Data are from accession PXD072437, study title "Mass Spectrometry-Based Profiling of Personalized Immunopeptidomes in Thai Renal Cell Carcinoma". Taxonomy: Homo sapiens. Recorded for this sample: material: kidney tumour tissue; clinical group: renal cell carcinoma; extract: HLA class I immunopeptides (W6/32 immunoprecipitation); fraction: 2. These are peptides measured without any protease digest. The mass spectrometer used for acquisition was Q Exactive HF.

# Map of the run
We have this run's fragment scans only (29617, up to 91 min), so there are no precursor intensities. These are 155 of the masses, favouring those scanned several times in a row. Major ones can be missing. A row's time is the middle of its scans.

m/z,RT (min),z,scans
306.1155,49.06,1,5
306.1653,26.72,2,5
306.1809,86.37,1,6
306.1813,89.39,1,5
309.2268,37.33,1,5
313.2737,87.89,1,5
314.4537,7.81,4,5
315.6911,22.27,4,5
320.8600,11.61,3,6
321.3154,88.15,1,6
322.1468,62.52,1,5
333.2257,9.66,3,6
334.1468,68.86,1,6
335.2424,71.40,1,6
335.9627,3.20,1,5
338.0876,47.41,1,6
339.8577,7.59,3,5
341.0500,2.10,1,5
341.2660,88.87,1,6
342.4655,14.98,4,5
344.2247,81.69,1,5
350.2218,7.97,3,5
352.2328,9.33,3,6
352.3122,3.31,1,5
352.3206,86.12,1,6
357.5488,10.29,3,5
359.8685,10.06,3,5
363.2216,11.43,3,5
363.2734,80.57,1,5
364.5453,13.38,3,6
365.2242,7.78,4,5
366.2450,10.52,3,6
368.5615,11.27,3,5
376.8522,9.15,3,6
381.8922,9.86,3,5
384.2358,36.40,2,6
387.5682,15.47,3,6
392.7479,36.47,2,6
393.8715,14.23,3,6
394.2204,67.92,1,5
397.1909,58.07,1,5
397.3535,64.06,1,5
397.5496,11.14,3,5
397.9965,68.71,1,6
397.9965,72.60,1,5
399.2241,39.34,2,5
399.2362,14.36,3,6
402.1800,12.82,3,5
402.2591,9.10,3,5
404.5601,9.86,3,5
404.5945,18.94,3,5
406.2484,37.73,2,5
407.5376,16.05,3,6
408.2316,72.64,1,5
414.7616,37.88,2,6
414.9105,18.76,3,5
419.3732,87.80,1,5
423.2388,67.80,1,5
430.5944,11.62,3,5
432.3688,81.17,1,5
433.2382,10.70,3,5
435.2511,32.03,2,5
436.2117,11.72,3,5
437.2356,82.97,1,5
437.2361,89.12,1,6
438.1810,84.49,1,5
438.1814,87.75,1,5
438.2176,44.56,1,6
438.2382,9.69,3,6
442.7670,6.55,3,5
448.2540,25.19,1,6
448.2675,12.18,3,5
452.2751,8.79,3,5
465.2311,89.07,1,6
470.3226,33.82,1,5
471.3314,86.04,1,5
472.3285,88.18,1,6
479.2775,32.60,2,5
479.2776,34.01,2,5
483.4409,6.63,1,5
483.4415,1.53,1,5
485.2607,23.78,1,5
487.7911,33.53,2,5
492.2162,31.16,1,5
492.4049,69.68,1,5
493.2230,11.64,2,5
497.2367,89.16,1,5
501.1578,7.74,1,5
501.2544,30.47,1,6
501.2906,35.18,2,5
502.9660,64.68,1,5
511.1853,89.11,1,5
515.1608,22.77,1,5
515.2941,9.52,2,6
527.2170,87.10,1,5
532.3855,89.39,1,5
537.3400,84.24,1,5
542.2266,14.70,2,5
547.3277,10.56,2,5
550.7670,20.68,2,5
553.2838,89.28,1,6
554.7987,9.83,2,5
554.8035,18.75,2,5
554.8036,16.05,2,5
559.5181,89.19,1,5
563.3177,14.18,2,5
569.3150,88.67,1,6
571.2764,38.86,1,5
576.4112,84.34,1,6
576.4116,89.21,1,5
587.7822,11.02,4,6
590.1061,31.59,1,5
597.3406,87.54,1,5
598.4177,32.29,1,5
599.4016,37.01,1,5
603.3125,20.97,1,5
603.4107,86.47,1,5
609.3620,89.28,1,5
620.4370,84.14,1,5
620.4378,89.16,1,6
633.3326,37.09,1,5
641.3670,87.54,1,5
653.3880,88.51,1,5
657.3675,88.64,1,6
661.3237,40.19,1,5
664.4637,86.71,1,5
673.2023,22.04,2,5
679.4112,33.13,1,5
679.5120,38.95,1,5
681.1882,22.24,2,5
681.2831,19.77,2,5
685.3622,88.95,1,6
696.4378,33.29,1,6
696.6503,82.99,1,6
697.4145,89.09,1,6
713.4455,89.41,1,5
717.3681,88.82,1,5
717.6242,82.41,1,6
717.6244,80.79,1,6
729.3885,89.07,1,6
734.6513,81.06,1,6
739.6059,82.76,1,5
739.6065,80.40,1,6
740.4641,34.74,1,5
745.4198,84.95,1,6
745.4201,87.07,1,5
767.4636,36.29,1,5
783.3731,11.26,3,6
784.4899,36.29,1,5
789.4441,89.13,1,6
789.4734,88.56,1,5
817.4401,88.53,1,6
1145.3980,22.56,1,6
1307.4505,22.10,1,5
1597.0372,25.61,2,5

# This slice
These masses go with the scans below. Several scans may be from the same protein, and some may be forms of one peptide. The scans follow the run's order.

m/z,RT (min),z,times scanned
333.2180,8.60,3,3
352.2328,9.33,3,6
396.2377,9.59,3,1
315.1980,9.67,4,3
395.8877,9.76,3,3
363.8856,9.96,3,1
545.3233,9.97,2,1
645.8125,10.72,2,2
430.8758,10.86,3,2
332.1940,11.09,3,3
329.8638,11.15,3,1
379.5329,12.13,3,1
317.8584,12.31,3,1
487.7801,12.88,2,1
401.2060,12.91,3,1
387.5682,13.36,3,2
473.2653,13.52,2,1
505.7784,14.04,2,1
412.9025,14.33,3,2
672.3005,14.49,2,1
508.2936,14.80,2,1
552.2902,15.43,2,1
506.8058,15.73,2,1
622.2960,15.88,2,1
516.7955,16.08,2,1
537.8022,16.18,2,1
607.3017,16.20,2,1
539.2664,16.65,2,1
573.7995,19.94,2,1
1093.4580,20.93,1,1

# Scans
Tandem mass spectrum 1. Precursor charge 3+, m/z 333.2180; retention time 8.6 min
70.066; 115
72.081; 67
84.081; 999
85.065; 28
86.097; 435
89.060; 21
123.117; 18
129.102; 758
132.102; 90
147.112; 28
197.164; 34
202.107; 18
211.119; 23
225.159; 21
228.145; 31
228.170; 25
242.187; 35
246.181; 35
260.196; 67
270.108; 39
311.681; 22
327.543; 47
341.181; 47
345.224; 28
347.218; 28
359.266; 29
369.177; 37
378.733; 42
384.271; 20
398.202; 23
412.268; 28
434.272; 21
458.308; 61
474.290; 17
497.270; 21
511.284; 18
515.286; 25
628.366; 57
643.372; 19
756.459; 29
ID: KLKGPDVKL (prob. 99%)
From: Neuroblast differentiation-associated protein AHNAK (AHNAK, Q09666)
Assignments: y1+ = 132.102, y2+ = 260.196, y3+ = 359.266, y4+ = 474.290, y6+ = 628.366, y7+ = 756.459, y7++ = 378.733, b2+ = 242.187, b2-NH3+ = 225.159, b6-NH3++ = 311.681, precursor-NH3+++ = 327.543, int(GPD) = 270.108, int(GPDV) = 369.177, int(KGPD) = 398.202, P immonium = 70.066, V immonium = 72.081, K-NH3 immonium = 84.081, L/I immonium = 86.097

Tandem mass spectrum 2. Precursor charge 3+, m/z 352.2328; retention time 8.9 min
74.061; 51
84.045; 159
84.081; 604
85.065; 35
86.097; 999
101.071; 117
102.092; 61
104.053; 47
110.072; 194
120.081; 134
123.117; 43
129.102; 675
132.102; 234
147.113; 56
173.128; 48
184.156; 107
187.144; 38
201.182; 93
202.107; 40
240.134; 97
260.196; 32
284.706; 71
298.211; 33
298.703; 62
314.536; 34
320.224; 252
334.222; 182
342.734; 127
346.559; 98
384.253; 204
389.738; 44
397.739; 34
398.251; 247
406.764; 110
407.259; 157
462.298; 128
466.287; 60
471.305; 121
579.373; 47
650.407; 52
ID: RRLGLAQKL (prob. 99%)
From: N-alpha-acetyltransferase 10 (NAA10, P41227) (or a close relative)
Assignments: y1+ = 132.102, y2+ = 260.196, b5++ = 298.703, b6++ = 334.222, b7++ = 398.251, b8++ = 462.298, b4-NH3+ = 466.287, b5-NH3+ = 579.373, b6-NH3+ = 650.407, b7-NH3++ = 389.738, precursor-NH3+++ = 346.559, Q-NH3 immonium = 84.045, K-NH3 immonium = 84.081, L/I immonium = 86.097, Q immonium = 101.071

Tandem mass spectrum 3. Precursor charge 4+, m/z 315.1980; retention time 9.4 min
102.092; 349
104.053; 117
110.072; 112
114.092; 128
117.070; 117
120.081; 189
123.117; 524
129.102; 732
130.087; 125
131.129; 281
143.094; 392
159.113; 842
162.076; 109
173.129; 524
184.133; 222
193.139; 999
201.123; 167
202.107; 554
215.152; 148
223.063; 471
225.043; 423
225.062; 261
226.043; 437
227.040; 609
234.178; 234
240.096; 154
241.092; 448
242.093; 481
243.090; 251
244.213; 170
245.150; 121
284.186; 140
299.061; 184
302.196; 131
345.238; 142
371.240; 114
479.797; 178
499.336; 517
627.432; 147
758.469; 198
ID: SVISIMKPVRK (prob. 90%)
From: E3 ubiquitin-protein ligase UBR4 (UBR4, Q5T4S7)
Assignments: y4+ = 499.336, y5+ = 627.432, y6+ = 758.469, y8++ = 479.797, y1-H2O+ = 129.102, y1-NH3+ = 130.087, a2+ = 159.113, M immonium = 104.053

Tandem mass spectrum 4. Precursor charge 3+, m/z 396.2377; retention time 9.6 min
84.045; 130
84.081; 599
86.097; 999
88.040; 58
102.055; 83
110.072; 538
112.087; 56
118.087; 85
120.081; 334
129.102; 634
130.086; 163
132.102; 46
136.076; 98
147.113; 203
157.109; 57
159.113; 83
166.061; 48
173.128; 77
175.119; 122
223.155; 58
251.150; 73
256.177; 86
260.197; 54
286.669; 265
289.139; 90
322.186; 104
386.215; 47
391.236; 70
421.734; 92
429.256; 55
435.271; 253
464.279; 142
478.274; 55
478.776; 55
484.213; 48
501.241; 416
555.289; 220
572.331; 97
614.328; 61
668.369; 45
ID: RVPSDLKMLK (prob. 99%)
From: E3 ubiquitin-protein ligase TRIM37 (TRIM37, O94972)
Assignments: y1+ = 147.113, y2+ = 260.197, y3+ = 391.236, b2+ = 256.177, b5+ = 555.289, b6+ = 668.369, y1-H2O+ = 129.102, y1-NH3+ = 130.086, b2-NH3++ = 120.081, K-NH3 immonium = 84.081, L/I immonium = 86.097, D immonium = 88.040, R-NH3 immonium = 112.087

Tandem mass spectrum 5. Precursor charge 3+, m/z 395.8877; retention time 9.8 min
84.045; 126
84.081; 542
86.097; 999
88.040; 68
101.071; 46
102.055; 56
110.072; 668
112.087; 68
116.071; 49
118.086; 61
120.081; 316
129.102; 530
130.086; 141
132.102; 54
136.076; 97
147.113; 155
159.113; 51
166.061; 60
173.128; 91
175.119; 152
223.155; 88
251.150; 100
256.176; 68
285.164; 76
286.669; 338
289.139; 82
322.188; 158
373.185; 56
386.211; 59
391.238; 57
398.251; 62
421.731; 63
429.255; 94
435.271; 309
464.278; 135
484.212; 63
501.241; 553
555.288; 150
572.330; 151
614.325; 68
ID: RTQDIHIFR (prob. 99%)
From: Probable phospholipid-transporting ATPase IIB (ATP9B, O43861)
Assignments: y1+ = 175.119, y2+ = 322.188, y3+ = 435.271, y4+ = 572.330, y4++ = 286.669, b3+ = 386.211, b4+ = 501.241, b5+ = 614.325, b4-NH3+ = 484.212, int(IH-CO) = 223.155, int(IH) = 251.150, Q-NH3 immonium = 84.045, L/I immonium = 86.097, D immonium = 88.040, Q immonium = 101.071, H immonium = 110.072, R-NH3 immonium = 112.087, F immonium = 120.081

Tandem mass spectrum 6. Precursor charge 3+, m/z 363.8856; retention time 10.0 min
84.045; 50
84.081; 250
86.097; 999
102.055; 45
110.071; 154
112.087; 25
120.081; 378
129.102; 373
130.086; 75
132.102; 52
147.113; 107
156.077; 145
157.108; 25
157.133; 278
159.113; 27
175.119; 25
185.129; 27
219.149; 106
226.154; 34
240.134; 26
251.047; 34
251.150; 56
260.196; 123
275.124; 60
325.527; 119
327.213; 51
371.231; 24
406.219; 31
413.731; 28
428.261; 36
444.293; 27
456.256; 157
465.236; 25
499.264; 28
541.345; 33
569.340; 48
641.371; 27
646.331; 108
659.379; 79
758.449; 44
ID: AIFVQRDLK (prob. 99%)
From: Plasminogen activator inhibitor 1 (SERPINE1, P05121)
Assignments: y1+ = 147.113, y2+ = 260.196, y5+ = 659.379, y6+ = 758.449, b2+ = 185.129, y1-H2O+ = 129.102, y1-NH3+ = 130.086, y5-H2O+ = 641.371, a2+ = 157.133, int(VQRD) = 499.264, Q-NH3 immonium = 84.045, K-NH3 immonium = 84.081, L/I immonium = 86.097, R-NH3 immonium = 112.087, F immonium = 120.081

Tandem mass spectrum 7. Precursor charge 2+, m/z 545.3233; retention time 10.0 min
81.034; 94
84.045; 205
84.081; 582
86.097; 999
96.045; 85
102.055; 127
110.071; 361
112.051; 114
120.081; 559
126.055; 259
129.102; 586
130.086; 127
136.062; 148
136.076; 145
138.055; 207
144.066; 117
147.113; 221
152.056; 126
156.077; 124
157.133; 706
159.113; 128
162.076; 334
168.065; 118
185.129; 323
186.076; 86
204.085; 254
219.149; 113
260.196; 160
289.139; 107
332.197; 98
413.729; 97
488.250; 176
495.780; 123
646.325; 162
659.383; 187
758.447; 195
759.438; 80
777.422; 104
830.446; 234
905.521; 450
The same neutral mass as scan 6, at another charge and at about the same time. Shared peaks include scan 6's b2+, y1+, y2+, y5+ and y6+.
ID: AIFVQRDLK (prob. 99%)
From: Plasminogen activator inhibitor 1 (SERPINE1, P05121)
Assignments: y1+ = 147.113, y2+ = 260.196, y5+ = 659.383, y6+ = 758.447, y7+ = 905.521, b2+ = 185.129, b3+ = 332.197, b7+ = 830.446, y1-H2O+ = 129.102, y1-NH3+ = 130.086, a2+ = 157.133, Q-NH3 immonium = 84.045, K-NH3 immonium = 84.081, L/I immonium = 86.097, F immonium = 120.081

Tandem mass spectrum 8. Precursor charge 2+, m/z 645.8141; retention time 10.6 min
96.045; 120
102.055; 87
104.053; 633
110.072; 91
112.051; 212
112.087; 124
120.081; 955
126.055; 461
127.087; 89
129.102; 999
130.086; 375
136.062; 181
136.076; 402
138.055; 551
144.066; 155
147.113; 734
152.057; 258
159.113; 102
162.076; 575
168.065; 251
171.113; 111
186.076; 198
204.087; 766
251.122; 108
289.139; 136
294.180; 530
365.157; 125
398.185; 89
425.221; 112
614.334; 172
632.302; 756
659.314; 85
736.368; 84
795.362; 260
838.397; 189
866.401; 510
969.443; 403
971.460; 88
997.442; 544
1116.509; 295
ID: RTSTADYAMFK (prob. 98%)
From: Fibrinogen gamma chain (FGG, P02679)
Assignments: y1+ = 147.113, y2+ = 294.180, y3+ = 425.221, y5+ = 659.314, b6+ = 632.302, b7+ = 795.362, b7++ = 398.185, b8+ = 866.401, b9+ = 997.442, y1-H2O+ = 129.102, y1-NH3+ = 130.086, y10-H2O+ = 1116.509, a9+ = 969.443, M immonium = 104.053, R-NH3 immonium = 112.087, F immonium = 120.081, Y immonium = 136.076

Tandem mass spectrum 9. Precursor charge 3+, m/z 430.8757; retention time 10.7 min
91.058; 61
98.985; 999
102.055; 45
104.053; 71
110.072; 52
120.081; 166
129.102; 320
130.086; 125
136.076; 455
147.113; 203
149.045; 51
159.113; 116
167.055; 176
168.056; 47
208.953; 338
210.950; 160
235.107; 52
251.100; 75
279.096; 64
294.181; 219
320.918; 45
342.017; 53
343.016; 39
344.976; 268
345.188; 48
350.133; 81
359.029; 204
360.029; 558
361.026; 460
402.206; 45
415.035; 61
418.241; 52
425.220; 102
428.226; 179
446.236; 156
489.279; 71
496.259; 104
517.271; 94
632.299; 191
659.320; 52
Same neutral mass as scan 8, in a different charge state and at about the same time. Shared peaks include that scan's b6+, y1+, y2+, y3+ and y5+.
ID: RTSTADYAMFK (prob. 99%)
From: Fibrinogen gamma chain (FGG, P02679)
Assignments: y1+ = 147.113, y2+ = 294.181, y3+ = 425.220, y4+ = 496.259, y5+ = 659.320, b3+ = 345.188, b4+ = 446.236, b5+ = 517.271, b6+ = 632.299, y1-H2O+ = 129.102, y1-NH3+ = 130.086, b4-H2O+ = 428.226, a4+ = 418.241, a5+ = 489.279, int(ADY) = 350.133, M immonium = 104.053, F immonium = 120.081, Y immonium = 136.076

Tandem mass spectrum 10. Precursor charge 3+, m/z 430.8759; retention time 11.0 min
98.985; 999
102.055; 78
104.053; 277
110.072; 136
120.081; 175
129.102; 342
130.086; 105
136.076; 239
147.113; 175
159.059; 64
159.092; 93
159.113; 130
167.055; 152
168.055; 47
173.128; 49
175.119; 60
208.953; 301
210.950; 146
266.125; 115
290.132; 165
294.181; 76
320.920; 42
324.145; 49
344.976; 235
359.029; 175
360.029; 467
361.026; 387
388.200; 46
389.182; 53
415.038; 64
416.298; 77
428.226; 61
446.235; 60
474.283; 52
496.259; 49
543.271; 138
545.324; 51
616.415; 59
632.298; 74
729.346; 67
The same precursor as scan 9 and at about the same time. Recurring here: scan 9's b4+, b6+, y1+, y2+ and y4+.
ID: RTSTADYAMFK (prob. 99%)
From: Fibrinogen gamma chain (FGG, P02679)
Assignments: y1+ = 147.113, y2+ = 294.181, y4+ = 496.259, b4+ = 446.235, b6+ = 632.298, y1-H2O+ = 129.102, y1-NH3+ = 130.086, b4-H2O+ = 428.226, b7-H2O++ = 389.182, int(TST) = 290.132, M immonium = 104.053, F immonium = 120.081, Y immonium = 136.076

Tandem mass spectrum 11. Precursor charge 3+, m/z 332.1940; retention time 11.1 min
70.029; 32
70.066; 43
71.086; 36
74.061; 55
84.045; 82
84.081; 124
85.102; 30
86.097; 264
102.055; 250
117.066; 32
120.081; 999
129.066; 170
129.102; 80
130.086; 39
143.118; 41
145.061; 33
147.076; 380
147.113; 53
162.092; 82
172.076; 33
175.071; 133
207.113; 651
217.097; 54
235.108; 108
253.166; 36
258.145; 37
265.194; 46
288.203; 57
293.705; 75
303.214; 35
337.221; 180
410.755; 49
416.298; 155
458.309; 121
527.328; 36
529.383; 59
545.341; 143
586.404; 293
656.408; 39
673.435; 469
ID: SSFSGLLRK (prob. 99%)
From: Immediate early response gene 5 protein (IER5, Q5VY09)
Assignments: y1+ = 147.113, y1++ = 74.061, y2+ = 303.214, y3+ = 416.298, y4+ = 529.383, y4++ = 265.194, y5+ = 586.404, y5++ = 293.705, y6+ = 673.435, y6++ = 337.221, y7++ = 410.755, b2+ = 175.071, y1-H2O+ = 129.102, y1-NH3+ = 130.086, y6-NH3+ = 656.408, a2+ = 147.076, int(SG-CO) = 117.066, int(SG) = 145.061, int(SF-CO) = 207.113, int(SF-H2O) = 217.097, int(SF) = 235.108, int(SGL) = 258.145, K-NH3 immonium = 84.081, L/I immonium = 86.097, F immonium = 120.081

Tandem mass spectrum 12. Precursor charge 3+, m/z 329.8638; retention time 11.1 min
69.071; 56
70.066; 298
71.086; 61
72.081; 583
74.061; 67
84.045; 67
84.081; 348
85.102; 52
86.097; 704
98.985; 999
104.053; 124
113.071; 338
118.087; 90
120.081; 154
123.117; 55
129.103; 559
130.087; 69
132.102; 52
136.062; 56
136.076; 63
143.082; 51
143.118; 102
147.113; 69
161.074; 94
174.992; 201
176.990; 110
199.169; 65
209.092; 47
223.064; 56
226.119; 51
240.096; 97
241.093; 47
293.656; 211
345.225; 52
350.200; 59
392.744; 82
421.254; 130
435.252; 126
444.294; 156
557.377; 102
ID: GMNKIGLRV (prob. 90%)
From: Zinc finger FYVE domain-containing protein 16 (ZFYVE16, Q7Z3T8)
Assignments: y1+ = 118.087, y4+ = 444.294, y5+ = 557.377, a2+ = 161.074, V immonium = 72.081, K-NH3 immonium = 84.081, L/I immonium = 86.097, M immonium = 104.053

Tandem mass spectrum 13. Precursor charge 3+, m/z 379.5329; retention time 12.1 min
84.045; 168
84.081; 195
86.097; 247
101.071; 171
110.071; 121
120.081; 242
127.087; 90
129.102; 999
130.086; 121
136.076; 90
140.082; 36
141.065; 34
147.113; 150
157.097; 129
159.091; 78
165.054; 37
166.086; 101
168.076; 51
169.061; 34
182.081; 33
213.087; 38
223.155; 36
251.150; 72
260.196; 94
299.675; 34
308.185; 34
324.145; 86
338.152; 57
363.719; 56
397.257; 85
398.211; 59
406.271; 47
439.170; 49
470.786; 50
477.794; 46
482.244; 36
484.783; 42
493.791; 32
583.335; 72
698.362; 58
ID: GVQGPDWHLK (prob. 99%)
From: Neuroblast differentiation-associated protein AHNAK (AHNAK, Q09666)
Assignments: y1+ = 147.113, y2+ = 260.196, y3+ = 397.257, y4+ = 583.335, y5+ = 698.362, y6++ = 398.211, b2+ = 157.097, y1-NH3+ = 130.086, a2+ = 129.102, int(PD) = 213.087, int(HL-CO) = 223.155, int(HL) = 251.150, int(WH) = 324.145, int(DWH) = 439.170, Q-NH3 immonium = 84.045, K-NH3 immonium = 84.081, L/I immonium = 86.097, Q immonium = 101.071, H immonium = 110.071, W immonium = 159.091

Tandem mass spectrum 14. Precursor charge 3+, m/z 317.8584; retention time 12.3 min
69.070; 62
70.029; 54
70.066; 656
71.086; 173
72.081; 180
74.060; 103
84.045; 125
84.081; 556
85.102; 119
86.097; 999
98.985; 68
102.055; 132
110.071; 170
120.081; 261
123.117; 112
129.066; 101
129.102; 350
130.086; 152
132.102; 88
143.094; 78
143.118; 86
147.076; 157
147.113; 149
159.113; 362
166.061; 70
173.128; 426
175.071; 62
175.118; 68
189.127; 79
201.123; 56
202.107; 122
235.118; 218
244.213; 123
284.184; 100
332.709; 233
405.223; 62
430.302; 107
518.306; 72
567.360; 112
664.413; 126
ID: SSLPHLGLK (prob. 99%)
From: Complement C1q subcomponent subunit C (C1QC, P02747)
Assignments: y1+ = 147.113, y1++ = 74.060, y3++ = 159.113, y4+ = 430.302, y5+ = 567.360, y5++ = 284.184, y6+ = 664.413, y6++ = 332.709, b2+ = 175.071, y1-H2O+ = 129.102, y1-NH3+ = 130.086, a2+ = 147.076, int(SL-CO) = 173.128, int(SL) = 201.123, int(PH) = 235.118, int(PHLG) = 405.223, int(PHLGL) = 518.306, P immonium = 70.066, K-NH3 immonium = 84.081, L/I immonium = 86.097, H immonium = 110.071

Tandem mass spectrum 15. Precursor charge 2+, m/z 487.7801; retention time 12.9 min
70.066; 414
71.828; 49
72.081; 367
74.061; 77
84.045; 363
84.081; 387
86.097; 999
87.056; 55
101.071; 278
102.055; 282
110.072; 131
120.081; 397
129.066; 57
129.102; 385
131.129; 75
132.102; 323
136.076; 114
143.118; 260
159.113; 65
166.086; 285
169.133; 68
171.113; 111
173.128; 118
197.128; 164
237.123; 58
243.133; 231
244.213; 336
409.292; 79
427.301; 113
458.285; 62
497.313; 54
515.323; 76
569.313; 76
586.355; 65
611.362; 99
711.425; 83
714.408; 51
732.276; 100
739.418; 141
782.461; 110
ID: KVSSIAQEI (prob. 99%)
From: Rap guanine nucleotide exchange factor 5 (RAPGEF5, Q92565)
Assignments: y1+ = 132.102, b5+ = 515.323, b6+ = 586.355, b7+ = 714.408, y2-H2O+ = 243.133, b5-H2O+ = 497.313, V immonium = 72.081, E-H2O immonium = 84.045, K-NH3 immonium = 84.081, L/I immonium = 86.097, Q immonium = 101.071, E immonium = 102.055

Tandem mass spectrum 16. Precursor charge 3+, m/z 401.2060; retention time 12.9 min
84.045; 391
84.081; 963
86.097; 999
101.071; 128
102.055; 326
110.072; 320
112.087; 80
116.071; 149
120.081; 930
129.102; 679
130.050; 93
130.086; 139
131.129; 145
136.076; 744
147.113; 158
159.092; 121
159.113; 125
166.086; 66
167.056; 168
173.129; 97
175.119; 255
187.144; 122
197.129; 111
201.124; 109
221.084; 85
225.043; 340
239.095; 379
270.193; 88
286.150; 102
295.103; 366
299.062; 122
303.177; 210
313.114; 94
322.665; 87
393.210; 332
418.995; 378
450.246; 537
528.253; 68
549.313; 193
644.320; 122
ID: KTMYEVFQR (prob. 99%)
From: Long-chain-fatty-acid--CoA ligase 5 (ACSL5, Q9ULC5)
Assignments: y1+ = 175.119, y2+ = 303.177, y3+ = 450.246, y4+ = 549.313, y2-NH3+ = 286.150, y8-H2O++ = 528.253, E-H2O immonium = 84.045, K-NH3 immonium = 84.081, Q immonium = 101.071, E immonium = 102.055, R-NH3 immonium = 112.087, F immonium = 120.081, Y immonium = 136.076

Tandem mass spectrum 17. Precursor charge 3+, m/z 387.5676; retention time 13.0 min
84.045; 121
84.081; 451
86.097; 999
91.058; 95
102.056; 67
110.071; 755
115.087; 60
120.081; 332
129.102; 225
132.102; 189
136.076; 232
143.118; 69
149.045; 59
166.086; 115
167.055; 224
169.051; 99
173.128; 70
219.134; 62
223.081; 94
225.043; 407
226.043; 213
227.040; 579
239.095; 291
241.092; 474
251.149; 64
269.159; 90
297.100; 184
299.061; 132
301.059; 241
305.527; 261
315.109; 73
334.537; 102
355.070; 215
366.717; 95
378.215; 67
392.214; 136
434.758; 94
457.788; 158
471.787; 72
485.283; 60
ID: RRKQYPISL (prob. 50%) / RRQYKPLSL (prob. 10%) / none of these (prob. 40%)
From: ATP-dependent RNA helicase DDX3X (DDX3X, O00571) (or a close relative), if the peptide is right
Assignments under the best match: y1+ = 132.102, y2+ = 219.134, b5++ = 366.717, b7++ = 471.787, Q-NH3 immonium = 84.045, K-NH3 immonium = 84.081, L/I immonium = 86.097, Y immonium = 136.076

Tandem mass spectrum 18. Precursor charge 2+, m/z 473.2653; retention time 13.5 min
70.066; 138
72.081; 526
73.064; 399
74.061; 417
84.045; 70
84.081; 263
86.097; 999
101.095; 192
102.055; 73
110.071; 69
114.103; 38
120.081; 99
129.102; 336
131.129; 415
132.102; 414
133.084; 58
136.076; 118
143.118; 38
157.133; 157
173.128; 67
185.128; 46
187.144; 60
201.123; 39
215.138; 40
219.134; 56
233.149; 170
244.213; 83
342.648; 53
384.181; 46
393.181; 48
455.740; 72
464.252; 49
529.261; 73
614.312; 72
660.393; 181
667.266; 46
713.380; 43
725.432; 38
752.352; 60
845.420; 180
ID: ALKEGDVTI (prob. 98%)
From: Serologically defined colon cancer antigen 8 (SDCCAG8, Q86SQ7)
Assignments: y1+ = 132.102, y2+ = 233.149, b2+ = 185.128, b6+ = 614.312, b7+ = 713.380, y2-H2O+ = 215.138, a2+ = 157.133, V immonium = 72.081, T immonium = 74.061, E-H2O immonium = 84.045, K-NH3 immonium = 84.081, L/I immonium = 86.097, E immonium = 102.055

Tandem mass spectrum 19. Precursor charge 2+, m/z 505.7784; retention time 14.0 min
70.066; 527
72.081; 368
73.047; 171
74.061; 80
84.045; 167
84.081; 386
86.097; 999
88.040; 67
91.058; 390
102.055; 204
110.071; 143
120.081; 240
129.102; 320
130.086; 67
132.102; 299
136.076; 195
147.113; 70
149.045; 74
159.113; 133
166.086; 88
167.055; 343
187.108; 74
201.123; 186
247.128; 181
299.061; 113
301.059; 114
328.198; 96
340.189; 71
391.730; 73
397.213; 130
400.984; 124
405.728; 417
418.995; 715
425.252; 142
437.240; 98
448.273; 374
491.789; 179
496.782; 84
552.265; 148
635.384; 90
ID: KQAPPLEDI (prob. 99%)
From: Mitogen-activated protein kinase kinase kinase 8 (MAP3K8, P41279)
Assignments: y1+ = 132.102, y2+ = 247.128, b3+ = 328.198, b4+ = 425.252, b6+ = 635.384, precursor-H2O++ = 496.782, int(PLE) = 340.189, int(PPLE) = 437.240, int(PPLED) = 552.265, P immonium = 70.066, E-H2O immonium = 84.045, K-NH3 immonium = 84.081, L/I immonium = 86.097, D immonium = 88.040, E immonium = 102.055

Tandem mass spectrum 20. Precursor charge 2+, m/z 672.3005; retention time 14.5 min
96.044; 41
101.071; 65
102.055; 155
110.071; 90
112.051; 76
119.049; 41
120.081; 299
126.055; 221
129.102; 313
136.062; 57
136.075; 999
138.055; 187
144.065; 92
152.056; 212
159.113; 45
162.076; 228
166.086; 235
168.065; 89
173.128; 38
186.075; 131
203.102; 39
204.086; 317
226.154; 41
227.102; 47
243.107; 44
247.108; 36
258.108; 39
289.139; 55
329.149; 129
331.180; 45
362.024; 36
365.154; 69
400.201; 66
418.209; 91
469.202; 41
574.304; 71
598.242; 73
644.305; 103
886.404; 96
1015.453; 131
ID: KAMSPENQEYF (prob. 99%)
From: Rho-related BTB domain-containing protein 2 (RHOBTB2, Q9BYZ6)
Assignments: y1+ = 166.086, y2+ = 329.149, b3+ = 331.180, b4+ = 418.209, b6+ = 644.305, b8+ = 886.404, b9+ = 1015.453, b4-H2O+ = 400.201, int(PE) = 227.102, int(NQ) = 243.107, int(QE) = 258.108, int(PENQ) = 469.202, int(PENQE) = 598.242, Q immonium = 101.071, E immonium = 102.055, F immonium = 120.081, Y immonium = 136.075

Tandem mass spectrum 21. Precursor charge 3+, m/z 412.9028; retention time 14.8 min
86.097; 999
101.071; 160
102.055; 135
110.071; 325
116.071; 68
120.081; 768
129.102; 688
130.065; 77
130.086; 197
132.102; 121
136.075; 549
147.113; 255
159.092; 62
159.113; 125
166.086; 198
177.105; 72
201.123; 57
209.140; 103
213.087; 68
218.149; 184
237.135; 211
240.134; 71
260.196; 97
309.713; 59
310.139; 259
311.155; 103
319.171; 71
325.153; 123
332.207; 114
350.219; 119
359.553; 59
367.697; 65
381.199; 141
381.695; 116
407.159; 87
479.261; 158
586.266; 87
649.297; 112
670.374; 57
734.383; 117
ID: HVLEAQDLIAK (prob. 99%)
From: Extended synaptotagmin-1 (ESYT1, Q9BSJ8)
Assignments: y1+ = 147.113, y2+ = 218.149, b2+ = 237.135, b3+ = 350.219, b4+ = 479.261, b4++ = 240.134, y1-H2O+ = 129.102, y1-NH3+ = 130.086, y2-NH3+ = 201.123, y6-NH3+ = 670.374, b3-H2O+ = 332.207, a2+ = 209.140, L/I immonium = 86.097, Q immonium = 101.071, E immonium = 102.055, H immonium = 110.071

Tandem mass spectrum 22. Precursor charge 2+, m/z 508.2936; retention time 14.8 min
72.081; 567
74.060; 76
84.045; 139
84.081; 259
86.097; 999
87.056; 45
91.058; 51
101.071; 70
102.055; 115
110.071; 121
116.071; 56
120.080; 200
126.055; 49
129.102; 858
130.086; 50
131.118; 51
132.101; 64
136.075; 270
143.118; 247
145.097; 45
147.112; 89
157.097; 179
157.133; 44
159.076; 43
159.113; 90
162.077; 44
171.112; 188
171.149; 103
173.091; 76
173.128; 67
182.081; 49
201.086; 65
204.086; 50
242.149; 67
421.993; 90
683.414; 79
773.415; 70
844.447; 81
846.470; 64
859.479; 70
ID: GVATDIQALK (prob. 60%) / none of these (prob. 40%)
From: Active breakpoint cluster region-related protein (ABR, Q12979) (or a close relative), if the peptide is right
Assignments: y1+ = 147.112, y8+ = 859.479, b2+ = 157.097, y1-NH3+ = 130.086, a2+ = 129.102, int(VA-CO) = 143.118, int(AT-CO) = 145.097, int(VA) = 171.112, int(AT) = 173.091, int(IQ) = 242.149, V immonium = 72.081, T immonium = 74.060, Q-NH3 immonium = 84.045, K-NH3 immonium = 84.081, L/I immonium = 86.097, Q immonium = 101.071

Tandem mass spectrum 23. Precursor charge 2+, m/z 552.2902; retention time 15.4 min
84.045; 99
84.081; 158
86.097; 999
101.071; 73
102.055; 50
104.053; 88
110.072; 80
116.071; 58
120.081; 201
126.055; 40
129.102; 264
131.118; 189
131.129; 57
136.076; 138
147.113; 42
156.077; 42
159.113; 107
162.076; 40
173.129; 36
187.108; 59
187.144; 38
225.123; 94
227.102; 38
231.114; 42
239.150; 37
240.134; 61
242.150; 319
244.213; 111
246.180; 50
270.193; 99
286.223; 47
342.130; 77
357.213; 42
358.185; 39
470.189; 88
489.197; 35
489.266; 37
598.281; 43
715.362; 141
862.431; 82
ID: IQFPEDQKV (prob. 98%)
From: Myosin light chain kinase, smooth muscle (MYLK, Q15746)
Assignments: y2+ = 246.180, y4+ = 489.266, y6+ = 715.362, y6++ = 358.185, y7+ = 862.431, b2+ = 242.150, y3-NH3+ = 357.213, b2-NH3+ = 225.123, b5-NH3+ = 598.281, int(PE) = 227.102, int(PED) = 342.130, int(PEDQ) = 470.189, int(FPED) = 489.197, E-H2O immonium = 84.045, K-NH3 immonium = 84.081, L/I immonium = 86.097, Q immonium = 101.071, E immonium = 102.055, F immonium = 120.081

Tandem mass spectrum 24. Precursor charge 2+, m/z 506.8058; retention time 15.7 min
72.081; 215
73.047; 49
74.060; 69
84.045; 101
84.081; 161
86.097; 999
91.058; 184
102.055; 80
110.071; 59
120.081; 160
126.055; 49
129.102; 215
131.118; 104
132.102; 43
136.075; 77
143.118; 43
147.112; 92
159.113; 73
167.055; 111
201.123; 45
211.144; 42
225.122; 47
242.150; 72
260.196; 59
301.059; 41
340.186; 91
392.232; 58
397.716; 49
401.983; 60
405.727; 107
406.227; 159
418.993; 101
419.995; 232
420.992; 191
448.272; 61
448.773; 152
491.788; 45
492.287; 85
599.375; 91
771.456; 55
ID: IQATPLELK (prob. 99%)
From: NADH dehydrogenase [ubiquinone] 1 alpha subcomplex subunit 9, mitochondrial (NDUFA9, Q16795)
Assignments: y1+ = 147.112, y2+ = 260.196, y5+ = 599.375, y7+ = 771.456, b2+ = 242.150, y1-H2O+ = 129.102, b2-NH3+ = 225.122, int(PLE) = 340.186, T immonium = 74.060, E-H2O immonium = 84.045, K-NH3 immonium = 84.081, L/I immonium = 86.097, E immonium = 102.055

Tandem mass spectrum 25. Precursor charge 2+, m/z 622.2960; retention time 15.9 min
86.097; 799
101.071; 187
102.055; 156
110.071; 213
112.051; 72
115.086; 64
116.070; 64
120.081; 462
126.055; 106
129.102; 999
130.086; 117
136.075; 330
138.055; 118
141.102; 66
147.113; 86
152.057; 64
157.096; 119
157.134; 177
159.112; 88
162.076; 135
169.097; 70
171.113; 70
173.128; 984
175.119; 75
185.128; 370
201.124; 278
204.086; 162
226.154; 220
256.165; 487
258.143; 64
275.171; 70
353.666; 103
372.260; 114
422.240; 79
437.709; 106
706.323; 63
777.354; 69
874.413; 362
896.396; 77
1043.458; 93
ID: TVFTEEDFQK (prob. 99%)
From: Active regulator of SIRT1 (RPS19BP1, Q86WX3)
Assignments: y1+ = 147.113, y2+ = 275.171, y3+ = 422.240, y7+ = 896.396, y8+ = 1043.458, b2+ = 201.124, y1-H2O+ = 129.102, y1-NH3+ = 130.086, y2-NH3+ = 258.143, a2+ = 173.128, Q immonium = 101.071, E immonium = 102.055, F immonium = 120.081

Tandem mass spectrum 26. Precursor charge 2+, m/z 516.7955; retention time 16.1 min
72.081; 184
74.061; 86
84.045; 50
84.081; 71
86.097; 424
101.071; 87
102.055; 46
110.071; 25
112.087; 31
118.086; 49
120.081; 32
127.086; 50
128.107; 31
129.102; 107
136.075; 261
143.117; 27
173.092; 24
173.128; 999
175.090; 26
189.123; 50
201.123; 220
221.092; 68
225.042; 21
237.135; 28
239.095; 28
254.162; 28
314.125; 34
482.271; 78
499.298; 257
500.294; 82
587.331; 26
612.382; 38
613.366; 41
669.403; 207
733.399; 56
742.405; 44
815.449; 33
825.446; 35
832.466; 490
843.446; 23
ID: TVYGLPRQV (prob. 99%)
From: Calponin-1 (CNN1, P51911)
Assignments: y1+ = 118.086, y4+ = 499.298, y5+ = 612.382, y6+ = 669.403, y7+ = 832.466, b2+ = 201.123, y4-NH3+ = 482.271, a1+ = 74.061, a2+ = 173.128, int(YG) = 221.092, int(PR) = 254.162, V immonium = 72.081, Q-NH3 immonium = 84.045, L/I immonium = 86.097, Q immonium = 101.071, R-NH3 immonium = 112.087, Y immonium = 136.075

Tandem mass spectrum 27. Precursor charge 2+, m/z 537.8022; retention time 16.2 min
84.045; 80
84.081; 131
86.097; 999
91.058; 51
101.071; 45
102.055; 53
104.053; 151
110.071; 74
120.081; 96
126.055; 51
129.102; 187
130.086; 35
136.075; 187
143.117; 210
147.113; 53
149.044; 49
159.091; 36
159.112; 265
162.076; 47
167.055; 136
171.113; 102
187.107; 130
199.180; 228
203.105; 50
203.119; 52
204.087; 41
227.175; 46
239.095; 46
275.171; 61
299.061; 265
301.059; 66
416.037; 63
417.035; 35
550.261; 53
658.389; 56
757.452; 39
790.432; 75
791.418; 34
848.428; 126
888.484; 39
ID: IIGLQMGTNK (prob. 60%) / LLGQM[Oxidation]QLQK (prob. 25%)
From: Calponin-1 (CNN1, P51911), if the peptide is right
Assignments under the best match: y1+ = 147.113, y5+ = 550.261, y8+ = 848.428, b2+ = 227.175, y1-H2O+ = 129.102, y1-NH3+ = 130.086, a2+ = 199.180, Q-NH3 immonium = 84.045, K-NH3 immonium = 84.081, L/I immonium = 86.097, Q immonium = 101.071, M immonium = 104.053

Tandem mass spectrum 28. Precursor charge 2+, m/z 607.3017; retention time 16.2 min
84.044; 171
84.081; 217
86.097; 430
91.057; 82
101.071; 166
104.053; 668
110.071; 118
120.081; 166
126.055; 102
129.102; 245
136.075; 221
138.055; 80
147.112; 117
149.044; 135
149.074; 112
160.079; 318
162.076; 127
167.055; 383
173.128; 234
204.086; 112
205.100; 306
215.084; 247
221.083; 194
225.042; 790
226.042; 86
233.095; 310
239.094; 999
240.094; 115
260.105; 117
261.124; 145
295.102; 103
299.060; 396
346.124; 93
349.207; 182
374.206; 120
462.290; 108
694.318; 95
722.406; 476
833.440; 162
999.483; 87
ID: MTMQPYLTTK (prob. 99%)
From: Nipped-B-like protein (NIPBL, Q6KC79)
Assignments: y1+ = 147.112, y3+ = 349.207, y4+ = 462.290, y6+ = 722.406, b2+ = 233.095, y1-H2O+ = 129.102, y7-NH3+ = 833.440, b2-H2O+ = 215.084, b3-H2O+ = 346.124, a2+ = 205.100, int(PYL) = 374.206, Q-NH3 immonium = 84.044, K-NH3 immonium = 84.081, L/I immonium = 86.097, Q immonium = 101.071, M immonium = 104.053, Y immonium = 136.075

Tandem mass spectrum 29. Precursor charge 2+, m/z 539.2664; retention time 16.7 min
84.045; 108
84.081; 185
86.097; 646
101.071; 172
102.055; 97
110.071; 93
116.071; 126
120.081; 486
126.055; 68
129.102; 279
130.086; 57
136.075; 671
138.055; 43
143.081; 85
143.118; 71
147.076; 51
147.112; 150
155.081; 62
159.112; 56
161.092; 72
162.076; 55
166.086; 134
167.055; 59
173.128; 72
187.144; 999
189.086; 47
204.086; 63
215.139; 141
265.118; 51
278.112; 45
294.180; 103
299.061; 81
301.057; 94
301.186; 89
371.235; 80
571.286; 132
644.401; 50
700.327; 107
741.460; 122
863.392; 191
ID: TLYEGGYFK (prob. 99%)
From: Ubiquitin-conjugating enzyme E2 R2 (UBE2R2, Q712K3)
Assignments: y1+ = 147.112, y2+ = 294.180, y5+ = 571.286, y6+ = 700.327, y7+ = 863.392, b2+ = 215.139, y1-H2O+ = 129.102, y1-NH3+ = 130.086, a2+ = 187.144, int(GGY) = 278.112, E-H2O immonium = 84.045, K-NH3 immonium = 84.081, L/I immonium = 86.097, E immonium = 102.055, F immonium = 120.081, Y immonium = 136.075

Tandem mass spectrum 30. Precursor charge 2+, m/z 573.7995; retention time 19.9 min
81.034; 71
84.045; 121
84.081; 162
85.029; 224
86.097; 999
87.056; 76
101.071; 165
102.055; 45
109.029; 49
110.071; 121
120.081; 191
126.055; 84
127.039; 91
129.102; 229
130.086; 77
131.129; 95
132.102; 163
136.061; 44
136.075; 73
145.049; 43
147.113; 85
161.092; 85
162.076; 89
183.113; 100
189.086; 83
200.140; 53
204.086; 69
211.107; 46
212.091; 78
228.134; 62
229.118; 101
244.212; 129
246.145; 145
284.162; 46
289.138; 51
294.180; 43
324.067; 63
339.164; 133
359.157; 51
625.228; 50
ID: [Gln->pyro-Glu]-QVQIHTYFK (prob. 95%)
From: Peptidyl-prolyl cis-trans isomerase FKBP9 (FKBP9, O95302)
Assignments: y1+ = 147.113, y2+ = 294.180, b2+ = 211.107, b3+ = 339.164, y1-H2O+ = 129.102, y1-NH3+ = 130.086, a1+ = 84.045, a2+ = 183.113, int(VQ-CO) = 200.140, int(VQ) = 228.134, K-NH3 immonium = 84.081, L/I immonium = 86.097, Q immonium = 101.071, H immonium = 110.071, F immonium = 120.081, Y immonium = 136.075

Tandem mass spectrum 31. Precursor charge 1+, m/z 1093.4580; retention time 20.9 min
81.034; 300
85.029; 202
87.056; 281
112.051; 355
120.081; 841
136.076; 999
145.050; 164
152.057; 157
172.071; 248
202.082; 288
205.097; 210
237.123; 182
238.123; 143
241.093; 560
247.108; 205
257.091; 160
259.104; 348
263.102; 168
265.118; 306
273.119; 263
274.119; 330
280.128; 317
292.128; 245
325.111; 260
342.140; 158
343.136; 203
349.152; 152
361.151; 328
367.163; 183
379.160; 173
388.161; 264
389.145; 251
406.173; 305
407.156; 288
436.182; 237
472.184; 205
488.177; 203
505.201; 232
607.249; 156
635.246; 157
ID: YTNGSFGSNF (prob. 99%)
From: Probable ATP-dependent RNA helicase DDX5 (DDX5, P17844)
Assignments: y2+ = 280.128, y3+ = 367.163, b2+ = 265.118, b3+ = 379.160, b4+ = 436.182, y3-H2O+ = 349.152, y4-H2O+ = 406.173, b5-H2O+ = 505.201, a2+ = 237.123, int(NGS-H2O) = 241.093, int(NGS) = 259.104, int(TNG) = 273.119, int(GSF-H2O) = 274.119, int(GSF) = 292.128, N immonium = 87.056, F immonium = 120.081, Y immonium = 136.076

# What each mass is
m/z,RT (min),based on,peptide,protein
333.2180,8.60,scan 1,KLKGPDVKL,AHNAK
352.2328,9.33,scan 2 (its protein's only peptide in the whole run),RRLGLAQKL,NAA10 (or a close relative) (rests on one peptide)
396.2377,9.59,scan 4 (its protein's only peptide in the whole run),RVPSDLKMLK,TRIM37 (rests on one peptide)
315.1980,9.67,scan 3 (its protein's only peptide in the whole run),SVISIMKPVRK,UBR4 (rests on one peptide)
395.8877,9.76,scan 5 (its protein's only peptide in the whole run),RTQDIHIFR,ATP9B (rests on one peptide)
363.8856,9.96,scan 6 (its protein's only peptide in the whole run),AIFVQRDLK,SERPINE1 (rests on one peptide)
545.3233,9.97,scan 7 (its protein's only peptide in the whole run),AIFVQRDLK,SERPINE1 (rests on one peptide)
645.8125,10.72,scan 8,RTSTADYAMFK,FGG
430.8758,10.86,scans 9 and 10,RTSTADYAMFK,FGG
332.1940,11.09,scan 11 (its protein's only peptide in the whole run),SSFSGLLRK,IER5 (rests on one peptide)
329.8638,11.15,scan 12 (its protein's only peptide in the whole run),GMNKIGLRV,ZFYVE16 (rests on one peptide)
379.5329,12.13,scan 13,GVQGPDWHLK,AHNAK
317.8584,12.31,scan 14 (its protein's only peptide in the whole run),SSLPHLGLK,C1QC (rests on one peptide)
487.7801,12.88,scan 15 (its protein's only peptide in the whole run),KVSSIAQEI,RAPGEF5 (rests on one peptide)
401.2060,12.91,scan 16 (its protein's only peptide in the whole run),KTMYEVFQR,ACSL5 (rests on one peptide)
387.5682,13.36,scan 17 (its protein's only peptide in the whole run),RRKQYPISL (only a guess),"DDX3X (or a close relative), if the peptide is right (rests on one peptide)"
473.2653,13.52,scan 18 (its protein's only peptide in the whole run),ALKEGDVTI,SDCCAG8 (rests on one peptide)
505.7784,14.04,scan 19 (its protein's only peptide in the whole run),KQAPPLEDI,MAP3K8 (rests on one peptide)
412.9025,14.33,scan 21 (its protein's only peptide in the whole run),HVLEAQDLIAK,ESYT1 (rests on one peptide)
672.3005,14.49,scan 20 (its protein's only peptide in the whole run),KAMSPENQEYF,RHOBTB2 (rests on one peptide)
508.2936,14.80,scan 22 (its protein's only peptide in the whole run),GVATDIQALK (uncertain),"ABR (or a close relative), if the peptide is right (rests on one peptide)"
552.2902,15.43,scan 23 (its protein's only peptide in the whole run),IQFPEDQKV,MYLK (rests on one peptide)
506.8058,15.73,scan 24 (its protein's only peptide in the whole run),IQATPLELK,NDUFA9 (rests on one peptide)
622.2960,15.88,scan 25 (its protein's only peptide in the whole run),TVFTEEDFQK,RPS19BP1 (rests on one peptide)
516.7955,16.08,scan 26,TVYGLPRQV,CNN1
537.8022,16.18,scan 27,IIGLQMGTNK (uncertain),"CNN1, if the peptide is right"
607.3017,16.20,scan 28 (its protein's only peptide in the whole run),MTMQPYLTTK,NIPBL (rests on one peptide)
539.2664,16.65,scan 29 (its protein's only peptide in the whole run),TLYEGGYFK,UBE2R2 (rests on one peptide)
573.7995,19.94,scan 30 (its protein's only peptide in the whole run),[Gln->pyro-Glu]-QVQIHTYFK,FKBP9 (rests on one peptide)
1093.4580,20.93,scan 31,YTNGSFGSNF,DDX5

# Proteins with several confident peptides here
- Scans 1 and 13: 2 peptides of Neuroblast differentiation-associated protein AHNAK (AHNAK, Q09666). These scans cover residues 679-687 and 2628-2637 of its 5890 residues.